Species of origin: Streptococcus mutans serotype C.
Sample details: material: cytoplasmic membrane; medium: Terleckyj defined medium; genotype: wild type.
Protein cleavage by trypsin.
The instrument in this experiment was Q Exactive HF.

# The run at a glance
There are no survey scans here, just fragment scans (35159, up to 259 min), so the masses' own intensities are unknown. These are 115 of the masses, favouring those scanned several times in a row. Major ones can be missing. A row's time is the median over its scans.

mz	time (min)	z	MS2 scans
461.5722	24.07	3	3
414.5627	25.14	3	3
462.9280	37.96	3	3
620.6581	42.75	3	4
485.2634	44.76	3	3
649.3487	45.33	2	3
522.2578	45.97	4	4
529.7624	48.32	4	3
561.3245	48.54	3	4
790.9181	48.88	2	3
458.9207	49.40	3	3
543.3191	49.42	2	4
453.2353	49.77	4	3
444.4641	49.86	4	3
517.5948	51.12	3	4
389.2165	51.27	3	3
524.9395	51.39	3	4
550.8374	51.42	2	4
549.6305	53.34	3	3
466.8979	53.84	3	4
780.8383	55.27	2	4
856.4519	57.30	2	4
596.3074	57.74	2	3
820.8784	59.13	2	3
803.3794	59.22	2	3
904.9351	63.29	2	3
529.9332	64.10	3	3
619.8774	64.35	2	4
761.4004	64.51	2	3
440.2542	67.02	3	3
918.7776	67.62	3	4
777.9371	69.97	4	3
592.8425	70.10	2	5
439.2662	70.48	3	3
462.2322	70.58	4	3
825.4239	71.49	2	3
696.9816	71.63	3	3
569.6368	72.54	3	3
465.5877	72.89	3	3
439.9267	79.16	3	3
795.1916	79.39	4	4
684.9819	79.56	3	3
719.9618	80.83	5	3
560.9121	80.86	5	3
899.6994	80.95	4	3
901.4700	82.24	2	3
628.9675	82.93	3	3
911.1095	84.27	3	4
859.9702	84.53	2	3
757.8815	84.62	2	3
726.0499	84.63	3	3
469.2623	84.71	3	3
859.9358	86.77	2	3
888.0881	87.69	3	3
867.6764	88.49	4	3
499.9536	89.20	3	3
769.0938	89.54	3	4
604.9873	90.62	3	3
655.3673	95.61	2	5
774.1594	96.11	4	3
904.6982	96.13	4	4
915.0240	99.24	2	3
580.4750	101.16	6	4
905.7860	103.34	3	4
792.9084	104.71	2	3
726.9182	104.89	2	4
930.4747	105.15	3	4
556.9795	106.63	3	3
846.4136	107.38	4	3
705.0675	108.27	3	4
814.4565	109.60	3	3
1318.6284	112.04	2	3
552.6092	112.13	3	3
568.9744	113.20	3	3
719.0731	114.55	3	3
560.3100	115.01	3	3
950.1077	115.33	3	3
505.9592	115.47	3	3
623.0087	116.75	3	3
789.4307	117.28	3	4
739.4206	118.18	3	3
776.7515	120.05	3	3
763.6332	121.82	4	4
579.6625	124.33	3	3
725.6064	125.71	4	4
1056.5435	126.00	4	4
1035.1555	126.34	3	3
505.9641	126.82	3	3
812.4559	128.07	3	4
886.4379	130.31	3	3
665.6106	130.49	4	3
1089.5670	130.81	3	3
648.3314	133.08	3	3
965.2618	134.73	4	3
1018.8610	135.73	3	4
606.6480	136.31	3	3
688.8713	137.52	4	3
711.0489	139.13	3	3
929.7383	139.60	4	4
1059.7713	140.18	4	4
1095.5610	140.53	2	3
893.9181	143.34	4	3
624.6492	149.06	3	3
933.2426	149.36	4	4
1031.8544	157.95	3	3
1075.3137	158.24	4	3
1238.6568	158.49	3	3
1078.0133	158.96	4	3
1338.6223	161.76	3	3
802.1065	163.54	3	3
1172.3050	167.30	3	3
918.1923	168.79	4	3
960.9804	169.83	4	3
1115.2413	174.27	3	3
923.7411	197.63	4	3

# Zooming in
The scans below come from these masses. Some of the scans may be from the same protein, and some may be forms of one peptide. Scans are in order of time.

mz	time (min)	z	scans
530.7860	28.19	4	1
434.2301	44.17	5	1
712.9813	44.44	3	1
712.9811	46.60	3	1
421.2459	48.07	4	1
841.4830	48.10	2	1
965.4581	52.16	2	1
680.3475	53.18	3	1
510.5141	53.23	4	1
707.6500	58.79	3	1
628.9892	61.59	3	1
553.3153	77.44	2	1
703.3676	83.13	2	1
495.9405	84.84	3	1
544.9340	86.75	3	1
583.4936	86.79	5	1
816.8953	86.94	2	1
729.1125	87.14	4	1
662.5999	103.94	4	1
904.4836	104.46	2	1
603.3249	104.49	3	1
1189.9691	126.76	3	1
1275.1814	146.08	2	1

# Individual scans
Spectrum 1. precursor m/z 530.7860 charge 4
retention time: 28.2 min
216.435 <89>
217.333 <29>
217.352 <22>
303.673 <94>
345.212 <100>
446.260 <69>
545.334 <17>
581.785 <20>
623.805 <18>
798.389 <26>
Peak identities:
ion	m/z
y3 +PTK	345.212
y4 +T	446.260
y5 +V	545.334
b8	798.389
b11(2+) +QHV	581.785
b12-NH3(2+)	623.805
Candidates, best first:
#1 LRGNGQGDQHVTVNVVTPTK: fairly confident, 90%
From: Chaperone protein DnaJ (dnaJ, Q8DWH2)

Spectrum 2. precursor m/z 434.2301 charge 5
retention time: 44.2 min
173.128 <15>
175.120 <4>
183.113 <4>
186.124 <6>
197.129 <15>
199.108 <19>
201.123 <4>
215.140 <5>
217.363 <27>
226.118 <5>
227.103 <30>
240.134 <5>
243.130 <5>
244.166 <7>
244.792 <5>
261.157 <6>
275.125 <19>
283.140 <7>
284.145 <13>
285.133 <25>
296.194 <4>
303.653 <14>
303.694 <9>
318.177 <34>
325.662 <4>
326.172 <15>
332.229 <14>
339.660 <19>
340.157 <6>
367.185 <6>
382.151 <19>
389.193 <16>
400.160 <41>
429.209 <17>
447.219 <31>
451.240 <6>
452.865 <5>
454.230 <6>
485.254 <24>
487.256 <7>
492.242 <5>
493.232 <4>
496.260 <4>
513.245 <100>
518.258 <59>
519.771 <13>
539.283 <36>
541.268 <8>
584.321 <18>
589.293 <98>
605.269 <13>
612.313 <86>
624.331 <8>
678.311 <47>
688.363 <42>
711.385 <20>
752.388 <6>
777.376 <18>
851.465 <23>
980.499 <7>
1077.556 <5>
Peak identities:
ion	m/z
y3 +GKK	332.229
y5 +YE	624.331
y6 +Q	752.388
y7 +V	851.465
y8 +E	980.499
y9 +P	1077.556
y9(2+)	539.283
b2 +HH	275.125
b4 +FA	493.232
b6 +GQ	678.311
b6(2+)	339.660
b7 +V	777.376
b7(2+)	389.193
b9(2+) +IT	496.260
b9-H2O(2+)	487.256
int(VPE)	326.172
int(PEVQ)	454.230
Candidates, best first:
#1 HHFAGQVITVPEVQYEGKK: confident, 99%
From: Riboflavin biosynthesis protein (IGS65_002560, A0AAX1K3T6)

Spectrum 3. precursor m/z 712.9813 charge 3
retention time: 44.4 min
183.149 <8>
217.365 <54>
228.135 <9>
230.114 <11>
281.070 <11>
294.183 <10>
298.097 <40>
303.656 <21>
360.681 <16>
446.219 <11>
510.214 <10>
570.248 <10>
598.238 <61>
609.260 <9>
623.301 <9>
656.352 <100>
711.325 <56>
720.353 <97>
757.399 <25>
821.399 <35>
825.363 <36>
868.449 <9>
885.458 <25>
Peak identities:
ion	m/z
y4	510.214
y5 +L	623.301
y6 +P	720.353
y6(2+)	360.681
y7 +T	821.399
b2 +C[+57.0215]H	298.097
b6	598.238
b7 +I	711.325
b8 +N	825.363
y4-CH4SO	446.219
y6-CH4SO	656.352
y7-CH4SO	757.399
y8-CH4SO	885.458
a6	570.248
int(IN)	228.135
int(TQ)	230.114
Candidates, best first:
#1 C[+57.0215]HGSGVINM[+15.9949]DTQTPLGM[+15.9949]MR: tentative, 45%
#2 C[+57.0215]HGSGVINM[+15.9949]DTQTPLGMM[+15.9949]R: tentative, 45%
The fragments leave the site open.
From: Chaperone protein DnaJ (dnaJ, Q8DWH2)

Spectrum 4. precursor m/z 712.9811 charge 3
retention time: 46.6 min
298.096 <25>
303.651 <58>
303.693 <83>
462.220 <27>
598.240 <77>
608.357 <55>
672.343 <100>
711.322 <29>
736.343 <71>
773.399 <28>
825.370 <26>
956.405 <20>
Peak identities:
ion	m/z
y6	736.343
b2 +C[+57.0215]H	298.096
b6	598.240
b7 +I	711.322
b8 +N	825.370
b9 +M	956.405
y7-CH4SO	773.399
Candidates, best first:
#1 C[+57.0215]HGSGVINMDTQTPLGM[+15.9949]M[+15.9949]R: fairly confident, 90%
From: Chaperone protein DnaJ (dnaJ, Q8DWH2)

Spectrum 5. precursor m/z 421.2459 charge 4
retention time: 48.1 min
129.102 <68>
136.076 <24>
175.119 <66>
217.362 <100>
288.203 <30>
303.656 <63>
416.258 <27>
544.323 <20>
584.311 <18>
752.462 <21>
Peak identities:
ion	m/z
y1 +R	175.119
y2 +I	288.203
y3 +Q	416.258
y4 +Q	544.323
b8	752.462
y5-NH3	584.311
Candidates, best first:
#1 VSVKIPAGVETGQQIR: fairly confident, 90%
From: Chaperone protein DnaJ (dnaJ, Q8DWH2)

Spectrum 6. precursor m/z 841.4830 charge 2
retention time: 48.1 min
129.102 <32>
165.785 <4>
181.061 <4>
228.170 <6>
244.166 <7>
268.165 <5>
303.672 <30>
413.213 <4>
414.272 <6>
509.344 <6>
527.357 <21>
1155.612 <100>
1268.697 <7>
Peak identities:
ion	m/z
y11	1155.612
y12 +I	1268.697
b4	414.272
b5 +I	527.357
b3-H2O	268.165
b5-H2O	509.344
int(VK)	228.170
Candidates, best first:
#1 VSVKIPAGVETGQQIR: tentative, 60%
#2 none of these: tentative, 40%
From: Chaperone protein DnaJ (dnaJ, Q8DWH2), if the peptide is right

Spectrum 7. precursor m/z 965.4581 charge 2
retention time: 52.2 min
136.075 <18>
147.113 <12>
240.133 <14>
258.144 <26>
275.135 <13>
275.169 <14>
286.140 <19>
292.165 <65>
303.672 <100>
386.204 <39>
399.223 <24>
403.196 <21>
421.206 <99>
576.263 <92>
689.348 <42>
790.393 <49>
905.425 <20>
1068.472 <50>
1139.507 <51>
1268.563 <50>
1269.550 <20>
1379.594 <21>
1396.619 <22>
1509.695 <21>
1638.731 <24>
Peak identities:
ion	m/z
y1 +K	147.113
y2 +Q	275.169
y5 +GDE	576.263
y6 +L	689.348
y7 +T	790.393
y8 +D	905.425
y9 +Y	1068.472
y10 +A	1139.507
y11 +E	1268.563
y12 +Q	1396.619
y13 +I	1509.695
y14 +E	1638.731
b2 +YK	292.165
b3 +E	421.206
y2-NH3	258.144
y3-H2O	386.204
y12-NH3	1379.594
b2-NH3	275.135
b3-H2O	403.196
int(LGD)	286.140
immonium Y	136.075
Candidates, best first:
#1 YKEIQEAYDTLGDEQK: confident, 99%
From: Chaperone protein DnaJ (dnaJ, Q8DWH2)

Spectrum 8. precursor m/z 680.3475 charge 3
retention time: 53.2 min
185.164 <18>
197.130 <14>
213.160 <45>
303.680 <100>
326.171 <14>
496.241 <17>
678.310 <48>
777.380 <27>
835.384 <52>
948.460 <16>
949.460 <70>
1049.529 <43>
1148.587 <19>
Compared with scan 2, the neutral mass is about 128.09 Da lighter. The peaks in common include scan 2's b6 and b7. Shifted by that mass: scan 2's y5 to 496.241 (y4 here), y9 to 949.460 (y8 here).
Peak identities:
ion	m/z
y4	496.241
y8	949.460
b6	678.310
b7 +V	777.380
y7-NH3	835.384
int(VI-CO)	185.164
int(VP)	197.130
int(VI)	213.160
int(VPE)	326.171
Candidates, best first:
#1 HHFAGQVITVPEVQYEGK: tentative, 60%
#2 none of these: tentative, 40%
From: Riboflavin biosynthesis protein (IGS65_002560, A0AAX1K3T6), if the peptide is right

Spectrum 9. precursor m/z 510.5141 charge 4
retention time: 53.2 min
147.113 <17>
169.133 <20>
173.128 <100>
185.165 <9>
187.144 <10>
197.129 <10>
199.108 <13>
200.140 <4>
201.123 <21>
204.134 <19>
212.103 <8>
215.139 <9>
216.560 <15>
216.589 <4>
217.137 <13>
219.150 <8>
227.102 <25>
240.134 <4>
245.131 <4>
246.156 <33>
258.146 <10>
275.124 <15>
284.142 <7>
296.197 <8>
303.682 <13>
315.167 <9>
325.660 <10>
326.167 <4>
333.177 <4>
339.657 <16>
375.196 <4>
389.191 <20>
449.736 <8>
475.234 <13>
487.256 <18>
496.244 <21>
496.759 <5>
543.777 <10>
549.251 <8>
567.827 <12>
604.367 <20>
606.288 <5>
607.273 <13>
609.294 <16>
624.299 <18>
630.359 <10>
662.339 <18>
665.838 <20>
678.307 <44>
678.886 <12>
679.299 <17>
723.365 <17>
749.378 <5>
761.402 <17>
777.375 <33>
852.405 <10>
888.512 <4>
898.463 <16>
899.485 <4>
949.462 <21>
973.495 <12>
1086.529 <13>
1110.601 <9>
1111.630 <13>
Relative to scan 2, the neutral mass is about 128.09 Da lighter. The peaks in common include scan 2's b2, b6, b6(2+), b7 and b7(2+). Shifted by that mass: that scan's y5 to 496.244 (y4 here), y6 to 624.299 (y5 here), y7 to 723.365 (y6 here), y8 to 852.405 (y7 here), y9 to 949.462 (y8 here).
Peak identities:
ion	m/z
y1 +K	147.113
y2 +G	204.134
y3 +E	333.177
y4 +Y	496.244
y5 +Q	624.299
y6 +V	723.365
y7 +E	852.405
y8 +P	949.462
y8(2+)	475.234
b2 +HH	275.124
b6	678.307
b6(2+)	339.657
b7 +V	777.375
b7(2+)	389.191
y3-H2O	315.167
y5-H2O	606.288
y5-NH3	607.273
b9-H2O	973.495
b9-H2O(2+)	487.256
a7	749.378
Candidates, best first:
#1 HHFAGQVITVPEVQYEGK: confident, 99%
From: Riboflavin biosynthesis protein (IGS65_002560, A0AAX1K3T6)

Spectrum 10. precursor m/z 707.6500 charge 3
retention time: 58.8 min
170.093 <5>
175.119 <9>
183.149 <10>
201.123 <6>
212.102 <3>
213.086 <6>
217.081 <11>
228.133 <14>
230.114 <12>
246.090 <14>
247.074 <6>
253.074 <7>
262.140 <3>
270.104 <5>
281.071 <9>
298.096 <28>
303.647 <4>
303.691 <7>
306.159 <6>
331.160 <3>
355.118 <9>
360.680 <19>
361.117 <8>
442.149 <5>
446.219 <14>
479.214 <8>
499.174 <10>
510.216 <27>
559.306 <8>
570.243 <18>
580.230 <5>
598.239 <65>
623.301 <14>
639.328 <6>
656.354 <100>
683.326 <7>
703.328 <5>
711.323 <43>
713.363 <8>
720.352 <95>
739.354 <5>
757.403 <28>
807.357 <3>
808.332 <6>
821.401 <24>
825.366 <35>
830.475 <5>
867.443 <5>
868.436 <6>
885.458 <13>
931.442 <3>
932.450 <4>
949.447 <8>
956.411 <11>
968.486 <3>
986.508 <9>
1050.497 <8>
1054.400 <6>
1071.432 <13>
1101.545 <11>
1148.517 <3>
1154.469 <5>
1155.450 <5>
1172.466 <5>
Compared with scan 4, this peptide measures about 15.99 Da lighter. The peaks in common include scan 4's b2, b6, b7, b8 and b9. Moved by the same mass: scan 4's y6 to 720.352.
Peak identities:
ion	m/z
y1 +R	175.119
y2 +M	306.159
y4 +GM[+15.9949]	510.216
y5 +L	623.301
y6 +P	720.352
y6(2+)	360.680
y7 +T	821.401
y9 +TQ	1050.497
b2 +C[+57.0215]H	298.096
b3 +G	355.118
b4 +S	442.149
b5 +G	499.174
b6 +V	598.239
b7 +I	711.323
b8 +N	825.366
b9 +M	956.411
b10 +D	1071.432
y4-CH4SO	446.219
y6-CH4SO	656.354
y6-NH3	703.328
y7-CH4SO	757.403
y8-CH4SO	885.458
y8-H2O	931.442
y9-CH4SO	986.508
b6-H2O	580.230
b8-H2O	807.357
b8-NH3	808.332
b10-NH3	1054.400
b11-H2O	1154.469
b11-NH3	1155.450
a2	270.104
a6	570.243
a7	683.326
int(TQ-H2O)	212.102
int(DT)	217.081
int(IN)	228.133
int(TQ)	230.114
int(NM)	246.090
int(MD)	247.074
int(TQT)	331.160
int(NMD)	361.117
Candidates, best first:
#1 C[+57.0215]HGSGVINMDTQTPLGM[+15.9949]MR: fairly confident, 90%
#2 C[+57.0215]HGSGVINMDTQTPLGMM[+15.9949]R: doubtful, 10%
The fragments leave the site open.
From: Chaperone protein DnaJ (dnaJ, Q8DWH2)

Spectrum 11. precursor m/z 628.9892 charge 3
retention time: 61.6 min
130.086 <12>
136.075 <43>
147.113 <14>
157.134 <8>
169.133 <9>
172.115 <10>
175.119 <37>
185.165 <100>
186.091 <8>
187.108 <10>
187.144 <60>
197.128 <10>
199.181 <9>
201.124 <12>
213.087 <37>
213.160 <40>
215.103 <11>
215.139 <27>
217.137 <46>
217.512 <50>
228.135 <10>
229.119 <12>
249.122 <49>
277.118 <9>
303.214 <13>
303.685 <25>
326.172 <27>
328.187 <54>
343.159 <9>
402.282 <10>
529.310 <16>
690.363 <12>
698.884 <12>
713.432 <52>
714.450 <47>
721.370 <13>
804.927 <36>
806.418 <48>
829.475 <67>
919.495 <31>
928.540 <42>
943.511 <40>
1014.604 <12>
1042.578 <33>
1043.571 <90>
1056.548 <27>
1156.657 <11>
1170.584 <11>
Peak identities:
ion	m/z
y1 +R	175.119
y2 +K	303.214
y4 +PE	529.310
y6 +NY	806.418
y7 +I	919.495
y8 +H	1056.548
y9 +N	1170.584
y11(2+) +LL	698.884
y13(2+) +PD	804.927
b2 +FE	277.118
y11-NH3(2+)	690.363
a2	249.122
int(PDL)	326.172
immonium Y	136.075
Candidates, best first:
#1 FEPDLLNHINYPEKR: confident, 99%
From: Riboflavin biosynthesis protein (IGS65_002560, A0AAX1K3T6)

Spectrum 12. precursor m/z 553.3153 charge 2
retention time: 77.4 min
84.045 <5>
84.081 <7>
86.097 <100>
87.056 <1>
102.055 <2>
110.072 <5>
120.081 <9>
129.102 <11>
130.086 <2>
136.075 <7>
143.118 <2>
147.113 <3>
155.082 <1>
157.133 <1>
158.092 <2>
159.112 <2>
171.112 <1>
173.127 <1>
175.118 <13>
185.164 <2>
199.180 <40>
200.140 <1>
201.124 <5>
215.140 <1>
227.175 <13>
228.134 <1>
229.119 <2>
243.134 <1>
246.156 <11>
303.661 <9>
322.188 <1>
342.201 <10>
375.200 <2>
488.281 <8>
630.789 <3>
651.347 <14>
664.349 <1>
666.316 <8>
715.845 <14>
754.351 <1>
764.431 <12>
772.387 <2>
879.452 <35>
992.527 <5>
Peak identities:
ion	m/z
y1 +R	175.118
y2 +A	246.156
y3 +E	375.200
y4 +L	488.281
y5 +Y	651.347
y6 +L	764.431
y7 +D	879.452
y8 +L	992.527
b2 +LL	227.175
b3 +D	342.201
y1-NH3	158.092
a2	199.180
int(LD-CO)	201.124
int(LE-CO)	215.140
int(LD)	229.119
int(LE)	243.134
immonium E-H2O	84.045
immonium L/I	86.097
immonium E	102.055
immonium Y	136.075
Candidates, best first:
#1 LLDLYLEAR: confident, 99%
From: 5-methyltetrahydropteroyltriglutamate--homocysteine methyltransferase (metE, Q8CWX6)

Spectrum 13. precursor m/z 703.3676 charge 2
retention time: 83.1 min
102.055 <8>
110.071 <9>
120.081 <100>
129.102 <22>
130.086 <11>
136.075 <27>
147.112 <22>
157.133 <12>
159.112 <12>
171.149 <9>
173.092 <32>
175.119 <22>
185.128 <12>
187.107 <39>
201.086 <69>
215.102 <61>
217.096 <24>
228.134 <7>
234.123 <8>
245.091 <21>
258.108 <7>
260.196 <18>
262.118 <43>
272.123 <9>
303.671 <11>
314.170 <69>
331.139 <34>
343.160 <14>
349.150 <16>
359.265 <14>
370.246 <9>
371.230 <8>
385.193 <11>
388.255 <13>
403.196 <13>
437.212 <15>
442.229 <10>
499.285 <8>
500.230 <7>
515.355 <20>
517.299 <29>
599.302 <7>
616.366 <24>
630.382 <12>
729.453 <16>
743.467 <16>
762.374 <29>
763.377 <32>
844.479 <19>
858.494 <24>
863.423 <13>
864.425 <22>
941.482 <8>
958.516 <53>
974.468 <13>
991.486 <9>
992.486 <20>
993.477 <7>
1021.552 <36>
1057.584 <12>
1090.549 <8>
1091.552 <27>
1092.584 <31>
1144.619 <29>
Peak identities:
ion	m/z
y1 +K	147.112
y2 +L	260.196
y3 +Q	388.255
y4 +E	517.299
y5 +V	616.366
y6 +L	729.453
y7 +D	844.479
y8 +N	958.516
y9 +V	1057.584
y10 +S	1144.619
b2 +FN	262.118
b3 +S	349.150
y1-H2O	129.102
y1-NH3	130.086
y3-H2O	370.246
y3-NH3	371.230
y4-H2O	499.285
y8-NH3	941.482
b2-NH3	245.091
b3-H2O	331.139
a2	234.123
int(NDL)	343.160
int(VNDL)	442.229
immonium E	102.055
immonium F	120.081
Candidates, best first:
#1 FNSVNDLVEQLK: confident, 99%
From: Riboflavin biosynthesis protein (IGS65_002560, A0AAX1K3T6)
Likely co-fragmented peptide: AELAYDIDGVVIK, 2+, precursor 703.38. Ions: b2 201.086, b3 314.170, y3 359.265, y5 515.355, y6 630.382, y7 743.467, y8 858.494, y9 1021.552, y10 1092.584

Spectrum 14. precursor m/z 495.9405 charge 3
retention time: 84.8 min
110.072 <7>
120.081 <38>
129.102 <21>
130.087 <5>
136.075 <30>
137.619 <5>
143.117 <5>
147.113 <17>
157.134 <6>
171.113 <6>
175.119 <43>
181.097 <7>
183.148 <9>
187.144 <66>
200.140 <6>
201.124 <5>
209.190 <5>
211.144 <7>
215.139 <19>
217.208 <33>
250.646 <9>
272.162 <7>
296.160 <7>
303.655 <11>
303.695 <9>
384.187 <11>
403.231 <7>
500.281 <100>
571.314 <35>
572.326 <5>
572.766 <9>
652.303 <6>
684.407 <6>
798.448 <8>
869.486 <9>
Peak identities:
ion	m/z
y1 +R	175.119
y3 +LD	403.231
y4 +P	500.281
y4(2+)	250.646
y5 +A	571.314
y6 +L	684.407
y7 +N	798.448
y8 +A	869.486
b2 +TI	215.139
b3 +G	272.162
a2	187.144
int(IG-CO)	143.117
int(IG)	171.113
int(PL-CO)	183.148
int(PL)	211.144
int(PTAN)	384.187
immonium F	120.081
Candidates, best first:
#1 TIGFPTANLAPLDR: confident, 99%
From: Riboflavin biosynthesis protein (IGS65_002560, A0AAX1K3T6)

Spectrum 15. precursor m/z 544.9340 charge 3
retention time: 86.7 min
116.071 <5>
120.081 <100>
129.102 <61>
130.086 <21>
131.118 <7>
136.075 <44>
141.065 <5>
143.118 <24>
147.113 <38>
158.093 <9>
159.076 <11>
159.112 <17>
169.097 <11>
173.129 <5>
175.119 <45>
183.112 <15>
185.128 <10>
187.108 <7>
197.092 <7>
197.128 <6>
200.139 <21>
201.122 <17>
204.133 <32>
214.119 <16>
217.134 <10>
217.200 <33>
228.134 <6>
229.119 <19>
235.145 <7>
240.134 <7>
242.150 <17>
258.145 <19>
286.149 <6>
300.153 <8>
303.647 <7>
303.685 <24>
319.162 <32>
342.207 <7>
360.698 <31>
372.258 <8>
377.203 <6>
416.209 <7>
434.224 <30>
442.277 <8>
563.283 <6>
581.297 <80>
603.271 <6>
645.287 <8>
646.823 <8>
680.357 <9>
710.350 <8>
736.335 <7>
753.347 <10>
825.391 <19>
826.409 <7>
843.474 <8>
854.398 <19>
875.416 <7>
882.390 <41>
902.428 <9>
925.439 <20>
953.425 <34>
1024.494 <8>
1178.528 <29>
Peak identities:
ion	m/z
y1 +K	147.113
y3 +TE	377.203
y4 +G	434.224
y5 +F	581.297
y6 +V	680.357
y8 +E[+21.9819]A	902.428
y10 +FE	1178.528
y12(2+) +LQ	710.350
b2 +VN	214.119
b7	882.390
b8 +A	953.425
y1-H2O	129.102
y1-NH3	130.086
y2-H2O	258.145
y4-H2O	416.209
y5-H2O	563.283
y11-NH3(2+)	645.287
b2-NH3	197.092
a7	854.398
a8	925.439
immonium F	120.081
Candidates, best first:
#1 VNLQFEEAVFGTEK with a sodium ion in place of a proton (+21.982 Da); the site is not settled: fairly confident, 90%
From: Chaperone protein DnaJ (dnaJ, Q8DWH2)

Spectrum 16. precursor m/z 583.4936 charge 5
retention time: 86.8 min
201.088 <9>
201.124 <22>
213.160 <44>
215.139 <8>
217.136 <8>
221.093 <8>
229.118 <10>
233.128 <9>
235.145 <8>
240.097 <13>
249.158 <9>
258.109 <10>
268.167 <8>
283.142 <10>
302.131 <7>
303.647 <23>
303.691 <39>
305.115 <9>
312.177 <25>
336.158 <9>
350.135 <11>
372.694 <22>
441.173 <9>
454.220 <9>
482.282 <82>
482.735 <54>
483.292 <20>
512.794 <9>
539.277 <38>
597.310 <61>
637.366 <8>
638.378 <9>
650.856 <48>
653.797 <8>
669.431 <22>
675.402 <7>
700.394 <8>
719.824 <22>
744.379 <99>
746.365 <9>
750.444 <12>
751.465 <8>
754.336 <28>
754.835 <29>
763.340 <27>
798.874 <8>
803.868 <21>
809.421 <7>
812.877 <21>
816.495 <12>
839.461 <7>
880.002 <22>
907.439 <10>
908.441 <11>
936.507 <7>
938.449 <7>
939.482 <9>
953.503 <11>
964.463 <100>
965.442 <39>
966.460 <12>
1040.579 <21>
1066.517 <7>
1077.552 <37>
Peak identities:
ion	m/z
y2 +HR	312.177
y4 +GL	482.282
y5 +D	597.310
y6 +F	744.379
y6(2+)	372.694
y7 +Y	907.439
y7(2+)	454.220
y8 +G	964.463
y8(2+)	482.735
y9 +L	1077.552
y9(2+)	539.277
b2 +ID	229.118
b7	809.421
b8 +E	938.449
b9 +Q	1066.517
b12(2+) +QED	719.824
b13(2+) +S	763.340
b14(2+) +V	812.877
y4-NH3(2+)	233.128
b11-NH3(2+)	653.797
b13-H2O(2+)	754.336
b13-NH3(2+)	754.835
b14-H2O(2+)	803.868
a2	201.124
int(VL)	213.160
int(GY)	221.093
int(EQ-H2O)	240.097
int(EQ)	258.109
y7 iso1	908.441
Candidates, best first:
#1 IDSHKDIEQQEDSVLVLGYFDGLHR: confident, 99%
From: Riboflavin biosynthesis protein (IGS65_002560, A0AAX1K3T6)

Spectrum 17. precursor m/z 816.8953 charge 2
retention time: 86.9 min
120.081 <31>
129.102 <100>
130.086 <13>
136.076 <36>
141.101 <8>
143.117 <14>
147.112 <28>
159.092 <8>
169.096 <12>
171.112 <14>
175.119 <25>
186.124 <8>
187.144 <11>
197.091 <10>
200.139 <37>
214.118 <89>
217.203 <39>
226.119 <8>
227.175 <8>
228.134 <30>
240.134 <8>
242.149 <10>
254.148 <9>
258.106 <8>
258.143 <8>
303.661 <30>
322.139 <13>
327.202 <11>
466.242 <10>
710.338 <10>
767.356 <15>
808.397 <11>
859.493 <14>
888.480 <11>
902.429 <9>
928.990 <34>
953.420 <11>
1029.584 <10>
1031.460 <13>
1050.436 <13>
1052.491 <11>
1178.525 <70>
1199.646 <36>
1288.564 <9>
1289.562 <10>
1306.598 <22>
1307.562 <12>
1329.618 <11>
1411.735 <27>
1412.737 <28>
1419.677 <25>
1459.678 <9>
Same neutral mass as scan 15, at another charge and at about the same time. The peaks in common include scan 15's b2, b8, y1, y8, y10 and y12(2+).
Peak identities:
ion	m/z
y1 +K	147.112
y8	902.429
y9 +E	1031.460
y10 +F	1178.525
y11 +Q	1306.598
y12 +L	1419.677
y12(2+)	710.338
y13(2+) +N	767.356
b2 +VN	214.118
b3 +L	327.202
b8	953.420
b9 +V	1052.491
y1-H2O	129.102
y1-NH3	130.086
y2-H2O	258.143
y11-H2O	1288.564
y11-NH3	1289.562
b2-NH3	197.091
a2	186.124
precursor-NH3(2+)	808.397
immonium F	120.081
Candidates, best first:
#1 VNLQFEEAVFGTEK with a sodium ion in place of a proton (+21.982 Da); the site is not settled: fairly confident, 90%
From: Chaperone protein DnaJ (dnaJ, Q8DWH2)

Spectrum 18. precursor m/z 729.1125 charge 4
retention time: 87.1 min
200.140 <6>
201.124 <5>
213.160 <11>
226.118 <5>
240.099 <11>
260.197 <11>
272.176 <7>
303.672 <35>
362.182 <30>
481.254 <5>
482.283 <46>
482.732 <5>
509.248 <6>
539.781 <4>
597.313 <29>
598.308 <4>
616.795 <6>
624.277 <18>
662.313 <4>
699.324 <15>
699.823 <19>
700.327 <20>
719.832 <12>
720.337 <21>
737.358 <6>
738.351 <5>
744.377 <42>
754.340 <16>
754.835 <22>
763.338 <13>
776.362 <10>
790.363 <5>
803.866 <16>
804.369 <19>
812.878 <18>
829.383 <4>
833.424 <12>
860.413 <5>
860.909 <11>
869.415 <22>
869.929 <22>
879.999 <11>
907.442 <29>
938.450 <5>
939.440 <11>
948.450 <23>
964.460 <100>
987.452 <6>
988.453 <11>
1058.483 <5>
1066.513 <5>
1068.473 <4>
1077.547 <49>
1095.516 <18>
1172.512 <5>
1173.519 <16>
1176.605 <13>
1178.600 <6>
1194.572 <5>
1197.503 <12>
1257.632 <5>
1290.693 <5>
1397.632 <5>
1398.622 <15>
Same neutral mass as scan 16, at another charge and at about the same time. Shared peaks include that scan's b14(2+), y4, y5, y6, y7, y8, y8(2+) and y9.
Peak identities:
ion	m/z
y4	482.283
y5 +D	597.313
y6 +F	744.377
y7 +Y	907.442
y8 +G	964.460
y8(2+)	482.732
y9 +L	1077.547
y10 +V	1176.605
b8	938.450
b9 +Q	1066.513
b10 +Q	1194.572
b11(2+) +E	662.313
b12(2+) +D	719.832
b13(2+) +S	763.338
b14(2+) +V	812.878
b15(2+) +L	869.415
b13-H2O(2+)	754.340
b13-NH3(2+)	754.835
b14-H2O(2+)	803.866
b14-NH3(2+)	804.369
b15-H2O(2+)	860.413
b15-NH3(2+)	860.909
a2	201.124
int(VL)	213.160
b12(2+) iso1	720.337
Candidates, best first:
#1 IDSHKDIEQQEDSVLVLGYFDGLHR: confident, 99%
From: Riboflavin biosynthesis protein (IGS65_002560, A0AAX1K3T6)

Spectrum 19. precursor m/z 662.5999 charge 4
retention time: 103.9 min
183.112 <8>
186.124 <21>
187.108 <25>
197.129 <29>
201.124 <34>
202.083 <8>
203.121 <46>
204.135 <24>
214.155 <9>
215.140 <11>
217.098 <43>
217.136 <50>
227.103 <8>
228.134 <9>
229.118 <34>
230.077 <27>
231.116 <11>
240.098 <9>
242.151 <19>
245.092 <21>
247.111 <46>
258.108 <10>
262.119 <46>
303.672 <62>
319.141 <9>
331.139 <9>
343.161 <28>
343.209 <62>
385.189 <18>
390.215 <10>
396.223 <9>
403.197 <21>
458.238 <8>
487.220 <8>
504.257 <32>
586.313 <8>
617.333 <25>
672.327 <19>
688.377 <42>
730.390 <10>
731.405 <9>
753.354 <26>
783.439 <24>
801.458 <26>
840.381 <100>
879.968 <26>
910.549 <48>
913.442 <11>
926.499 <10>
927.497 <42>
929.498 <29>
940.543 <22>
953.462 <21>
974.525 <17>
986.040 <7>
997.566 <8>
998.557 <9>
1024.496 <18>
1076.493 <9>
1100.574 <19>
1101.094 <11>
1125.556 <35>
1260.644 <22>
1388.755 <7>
Peak identities:
ion	m/z
y2 +GK	204.135
y3 +W	390.215
y4 +N	504.257
y5 +I	617.333
y6 +A	688.377
y7 +I	801.458
y11	1260.644
y12 +K	1388.755
y15(2+) +EQL	879.968
y16(2+) +V	929.498
y17(2+) +L	986.040
y19(2+) +ND	1100.574
b2 +FN	262.119
y2-H2O	186.124
y2-NH3	187.108
y4-NH3	487.220
b2-NH3	245.092
b3-H2O	331.139
int(NDL)	343.161
Candidates, best first:
#1 FNSVNDLVEQLKSDKEIAINWGK: confident, 99%
From: Riboflavin biosynthesis protein (IGS65_002560, A0AAX1K3T6)

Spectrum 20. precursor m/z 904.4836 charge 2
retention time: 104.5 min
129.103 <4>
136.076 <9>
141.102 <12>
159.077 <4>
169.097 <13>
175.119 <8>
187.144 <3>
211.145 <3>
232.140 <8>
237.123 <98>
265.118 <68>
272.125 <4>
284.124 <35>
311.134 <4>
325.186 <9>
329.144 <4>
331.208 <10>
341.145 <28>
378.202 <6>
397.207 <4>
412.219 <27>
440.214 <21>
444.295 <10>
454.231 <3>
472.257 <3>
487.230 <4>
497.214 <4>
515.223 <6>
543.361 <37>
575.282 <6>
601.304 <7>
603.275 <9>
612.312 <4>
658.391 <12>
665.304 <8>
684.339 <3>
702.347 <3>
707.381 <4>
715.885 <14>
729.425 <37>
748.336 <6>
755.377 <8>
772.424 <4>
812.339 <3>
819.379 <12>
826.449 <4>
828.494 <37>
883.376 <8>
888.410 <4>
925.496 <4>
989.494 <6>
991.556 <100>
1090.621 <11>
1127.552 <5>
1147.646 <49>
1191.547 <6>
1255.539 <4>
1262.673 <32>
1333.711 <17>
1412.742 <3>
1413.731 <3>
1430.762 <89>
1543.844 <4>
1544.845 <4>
Peak identities:
ion	m/z
y1 +R	175.119
y2 +G	232.140
y3 +V	331.208
y4 +I	444.295
y5 +V	543.361
y6 +D	658.391
y7 +A	729.425
y8 +V	828.494
y9 +Y	991.556
y10 +V	1090.621
y11 +G	1147.646
y12 +D	1262.673
y13 +A	1333.711
y14 +P	1430.762
y14(2+)	715.885
y15 +L	1543.844
y15(2+)	772.424
b2 +TY	265.118
b3 +L	378.202
y14-H2O	1412.742
y14-NH3	1413.731
a2	237.123
int(PA-CO)	141.102
int(PA)	169.097
int(LP)	211.145
int(DGV)	272.125
int(PAD)	284.124
int(PADG)	341.145
int(LPAD)	397.207
int(PADGV)	440.214
int(PADGVY)	603.275
immonium Y	136.076
y15 iso1	1544.845
Candidates, best first:
#1 TYLPADGVYVADVIVGR: confident, 99%
From: Riboflavin biosynthesis protein (IGS65_002560, A0AAX1K3T6)
Likely co-fragmented peptide: EAGAWPVQFGTITVSDGIAM[+15.9949]GTQGM[+15.9949]R, 3+, precursor 904.76. Ions: b4 329.144, b5 515.223, y6 665.304, y7 812.339, y8 883.376, y12 1255.539

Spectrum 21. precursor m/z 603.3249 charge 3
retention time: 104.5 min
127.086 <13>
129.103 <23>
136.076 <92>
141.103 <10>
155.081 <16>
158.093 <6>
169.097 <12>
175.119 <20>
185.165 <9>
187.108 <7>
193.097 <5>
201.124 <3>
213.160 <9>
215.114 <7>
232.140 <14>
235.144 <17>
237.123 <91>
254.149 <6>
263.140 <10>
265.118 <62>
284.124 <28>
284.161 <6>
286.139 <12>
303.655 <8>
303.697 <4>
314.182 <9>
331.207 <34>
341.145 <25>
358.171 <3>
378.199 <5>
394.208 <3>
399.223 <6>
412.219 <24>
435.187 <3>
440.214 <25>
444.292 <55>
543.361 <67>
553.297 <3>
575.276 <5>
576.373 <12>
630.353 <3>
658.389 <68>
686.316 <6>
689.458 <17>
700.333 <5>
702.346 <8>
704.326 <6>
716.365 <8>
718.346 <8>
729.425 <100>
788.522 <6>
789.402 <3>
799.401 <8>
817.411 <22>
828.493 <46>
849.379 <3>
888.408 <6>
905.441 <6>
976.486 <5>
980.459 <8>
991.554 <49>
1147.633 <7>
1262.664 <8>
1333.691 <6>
The same neutral mass as scan 20, in a different charge state and at about the same time. The peaks in common include that scan's y5, y6, y7, y8, y9, y11, y12 and y13.
Peak identities:
ion	m/z
y1 +R	175.119
y2 +G	232.140
y3 +V	331.207
y4 +I	444.292
y5 +V	543.361
y6 +D	658.389
y7 +A	729.425
y8 +V	828.493
y9 +Y	991.554
y11 +GV	1147.633
y12 +D	1262.664
y13 +A	1333.691
b2 +TY	265.118
b3 +L	378.199
b7	718.346
b8 +V	817.411
b9 +Y	980.459
y1-NH3	158.093
y2-NH3	215.114
y3-NH3	314.182
b7-H2O	700.333
b8-H2O	799.401
a2	237.123
int(PA-CO)	141.103
int(PA)	169.097
int(VI-CO)	185.165
int(VI)	213.160
int(VY-CO)	235.144
int(VY)	263.140
int(PAD)	284.124
int(VAD)	286.139
int(PADG)	341.145
int(ADVI)	399.223
int(DGVY)	435.187
int(PADGV)	440.214
immonium Y	136.076
Candidates, best first:
#1 TYLPADGVYVADVIVGR: confident, 99%
From: Riboflavin biosynthesis protein (IGS65_002560, A0AAX1K3T6)
Likely co-fragmented peptide: GPVMNYQDKDLVNFVLTSLKK, 4+, precursor 603.08. Ions: b2 155.081, b3 254.149, y5 576.373, y6 689.458, y7 788.522

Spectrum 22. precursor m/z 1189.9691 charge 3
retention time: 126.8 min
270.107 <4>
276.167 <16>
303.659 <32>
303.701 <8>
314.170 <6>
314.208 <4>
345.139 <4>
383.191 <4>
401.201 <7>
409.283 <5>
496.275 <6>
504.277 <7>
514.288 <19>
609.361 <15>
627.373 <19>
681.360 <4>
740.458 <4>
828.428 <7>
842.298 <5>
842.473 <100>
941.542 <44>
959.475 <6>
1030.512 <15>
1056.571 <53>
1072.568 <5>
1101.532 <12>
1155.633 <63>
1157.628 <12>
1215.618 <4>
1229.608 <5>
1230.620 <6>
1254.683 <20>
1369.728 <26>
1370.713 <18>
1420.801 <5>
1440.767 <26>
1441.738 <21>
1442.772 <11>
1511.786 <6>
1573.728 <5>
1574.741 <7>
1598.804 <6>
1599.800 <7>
Peak identities: none made
Candidates, best first: no confident match

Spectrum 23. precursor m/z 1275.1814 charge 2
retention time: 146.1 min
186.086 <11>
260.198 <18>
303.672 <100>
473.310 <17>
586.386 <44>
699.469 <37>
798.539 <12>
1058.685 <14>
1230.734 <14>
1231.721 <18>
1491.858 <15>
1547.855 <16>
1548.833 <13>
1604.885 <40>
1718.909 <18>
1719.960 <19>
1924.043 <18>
Peak identities:
ion	m/z
y2 +LK	260.198
y4 +NV	473.310
y5 +I	586.386
y6 +I	699.469
y7 +V	798.539
y9 +LF	1058.685
y11 +GD	1230.734
y14 +GPY	1547.855
y15 +G	1604.885
y16 +N	1718.909
int(GQ)	186.086
Candidates, best first:
#1 LAGQGEAGFNGGPYGDLFVIINVLK: fairly confident, 90%
From: Chaperone protein DnaJ (dnaJ, Q8DWH2)

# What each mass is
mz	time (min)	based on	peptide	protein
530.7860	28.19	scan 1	LRGNGQGDQHVTVNVVTPTK	dnaJ
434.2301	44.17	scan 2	HHFAGQVITVPEVQYEGKK	Riboflavin biosynthesis protein (A0AAX1K3T6)
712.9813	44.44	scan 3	C[+57.0215]HGSGVINM[+15.9949]DTQTPLGM[+15.9949]MR (site uncertain)	dnaJ
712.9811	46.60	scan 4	C[+57.0215]HGSGVINMDTQTPLGM[+15.9949]M[+15.9949]R	dnaJ
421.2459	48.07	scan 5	VSVKIPAGVETGQQIR	dnaJ
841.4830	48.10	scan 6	VSVKIPAGVETGQQIR (uncertain)	dnaJ, if the peptide is right
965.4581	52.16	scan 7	YKEIQEAYDTLGDEQK	dnaJ
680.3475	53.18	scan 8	HHFAGQVITVPEVQYEGK (uncertain)	Riboflavin biosynthesis protein (A0AAX1K3T6), if the peptide is right
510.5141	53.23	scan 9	HHFAGQVITVPEVQYEGK	Riboflavin biosynthesis protein (A0AAX1K3T6)
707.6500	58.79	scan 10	C[+57.0215]HGSGVINMDTQTPLGM[+15.9949]MR (site uncertain)	dnaJ
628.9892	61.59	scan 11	FEPDLLNHINYPEKR	Riboflavin biosynthesis protein (A0AAX1K3T6)
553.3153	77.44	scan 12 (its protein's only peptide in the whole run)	LLDLYLEAR	metE (rests on one peptide)
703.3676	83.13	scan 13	FNSVNDLVEQLK	Riboflavin biosynthesis protein (A0AAX1K3T6)
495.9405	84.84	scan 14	TIGFPTANLAPLDR	Riboflavin biosynthesis protein (A0AAX1K3T6)
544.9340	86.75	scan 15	VNLQFEEAVFGTEK, carrying a sodium ion in place of a proton (+21.982 Da) at an undetermined site	dnaJ
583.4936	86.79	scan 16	IDSHKDIEQQEDSVLVLGYFDGLHR	Riboflavin biosynthesis protein (A0AAX1K3T6)
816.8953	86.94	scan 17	VNLQFEEAVFGTEK and a sodium ion in place of a proton (+21.982 Da), position not fixed by the fragments	dnaJ
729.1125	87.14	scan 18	IDSHKDIEQQEDSVLVLGYFDGLHR	Riboflavin biosynthesis protein (A0AAX1K3T6)
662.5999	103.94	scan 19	FNSVNDLVEQLKSDKEIAINWGK	Riboflavin biosynthesis protein (A0AAX1K3T6)
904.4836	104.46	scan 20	TYLPADGVYVADVIVGR	Riboflavin biosynthesis protein (A0AAX1K3T6)
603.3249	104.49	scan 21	TYLPADGVYVADVIVGR	Riboflavin biosynthesis protein (A0AAX1K3T6)
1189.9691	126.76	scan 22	unknown	-
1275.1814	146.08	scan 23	LAGQGEAGFNGGPYGDLFVIINVLK	dnaJ

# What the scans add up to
- Scans 1, 3, 4, 5, 7, 10, 15, 17 and 23: 6 peptides of Chaperone protein DnaJ (dnaJ, Q8DWH2). These scans cover residues 46-61, 123-136, 166-184, 218-258 and 319-338 of its 377 residues. Scan 6 may belong here too.
- Scans 2, 9, 11, 13, 14, 16, 18, 19, 20 and 21: 8 peptides of Riboflavin biosynthesis protein (IGS65_002560, A0AAX1K3T6). These scans cover residues 6-30, 66-80, 142-160, 201-231 and 283-305 of its 306 residues. Scan 8 may belong here too.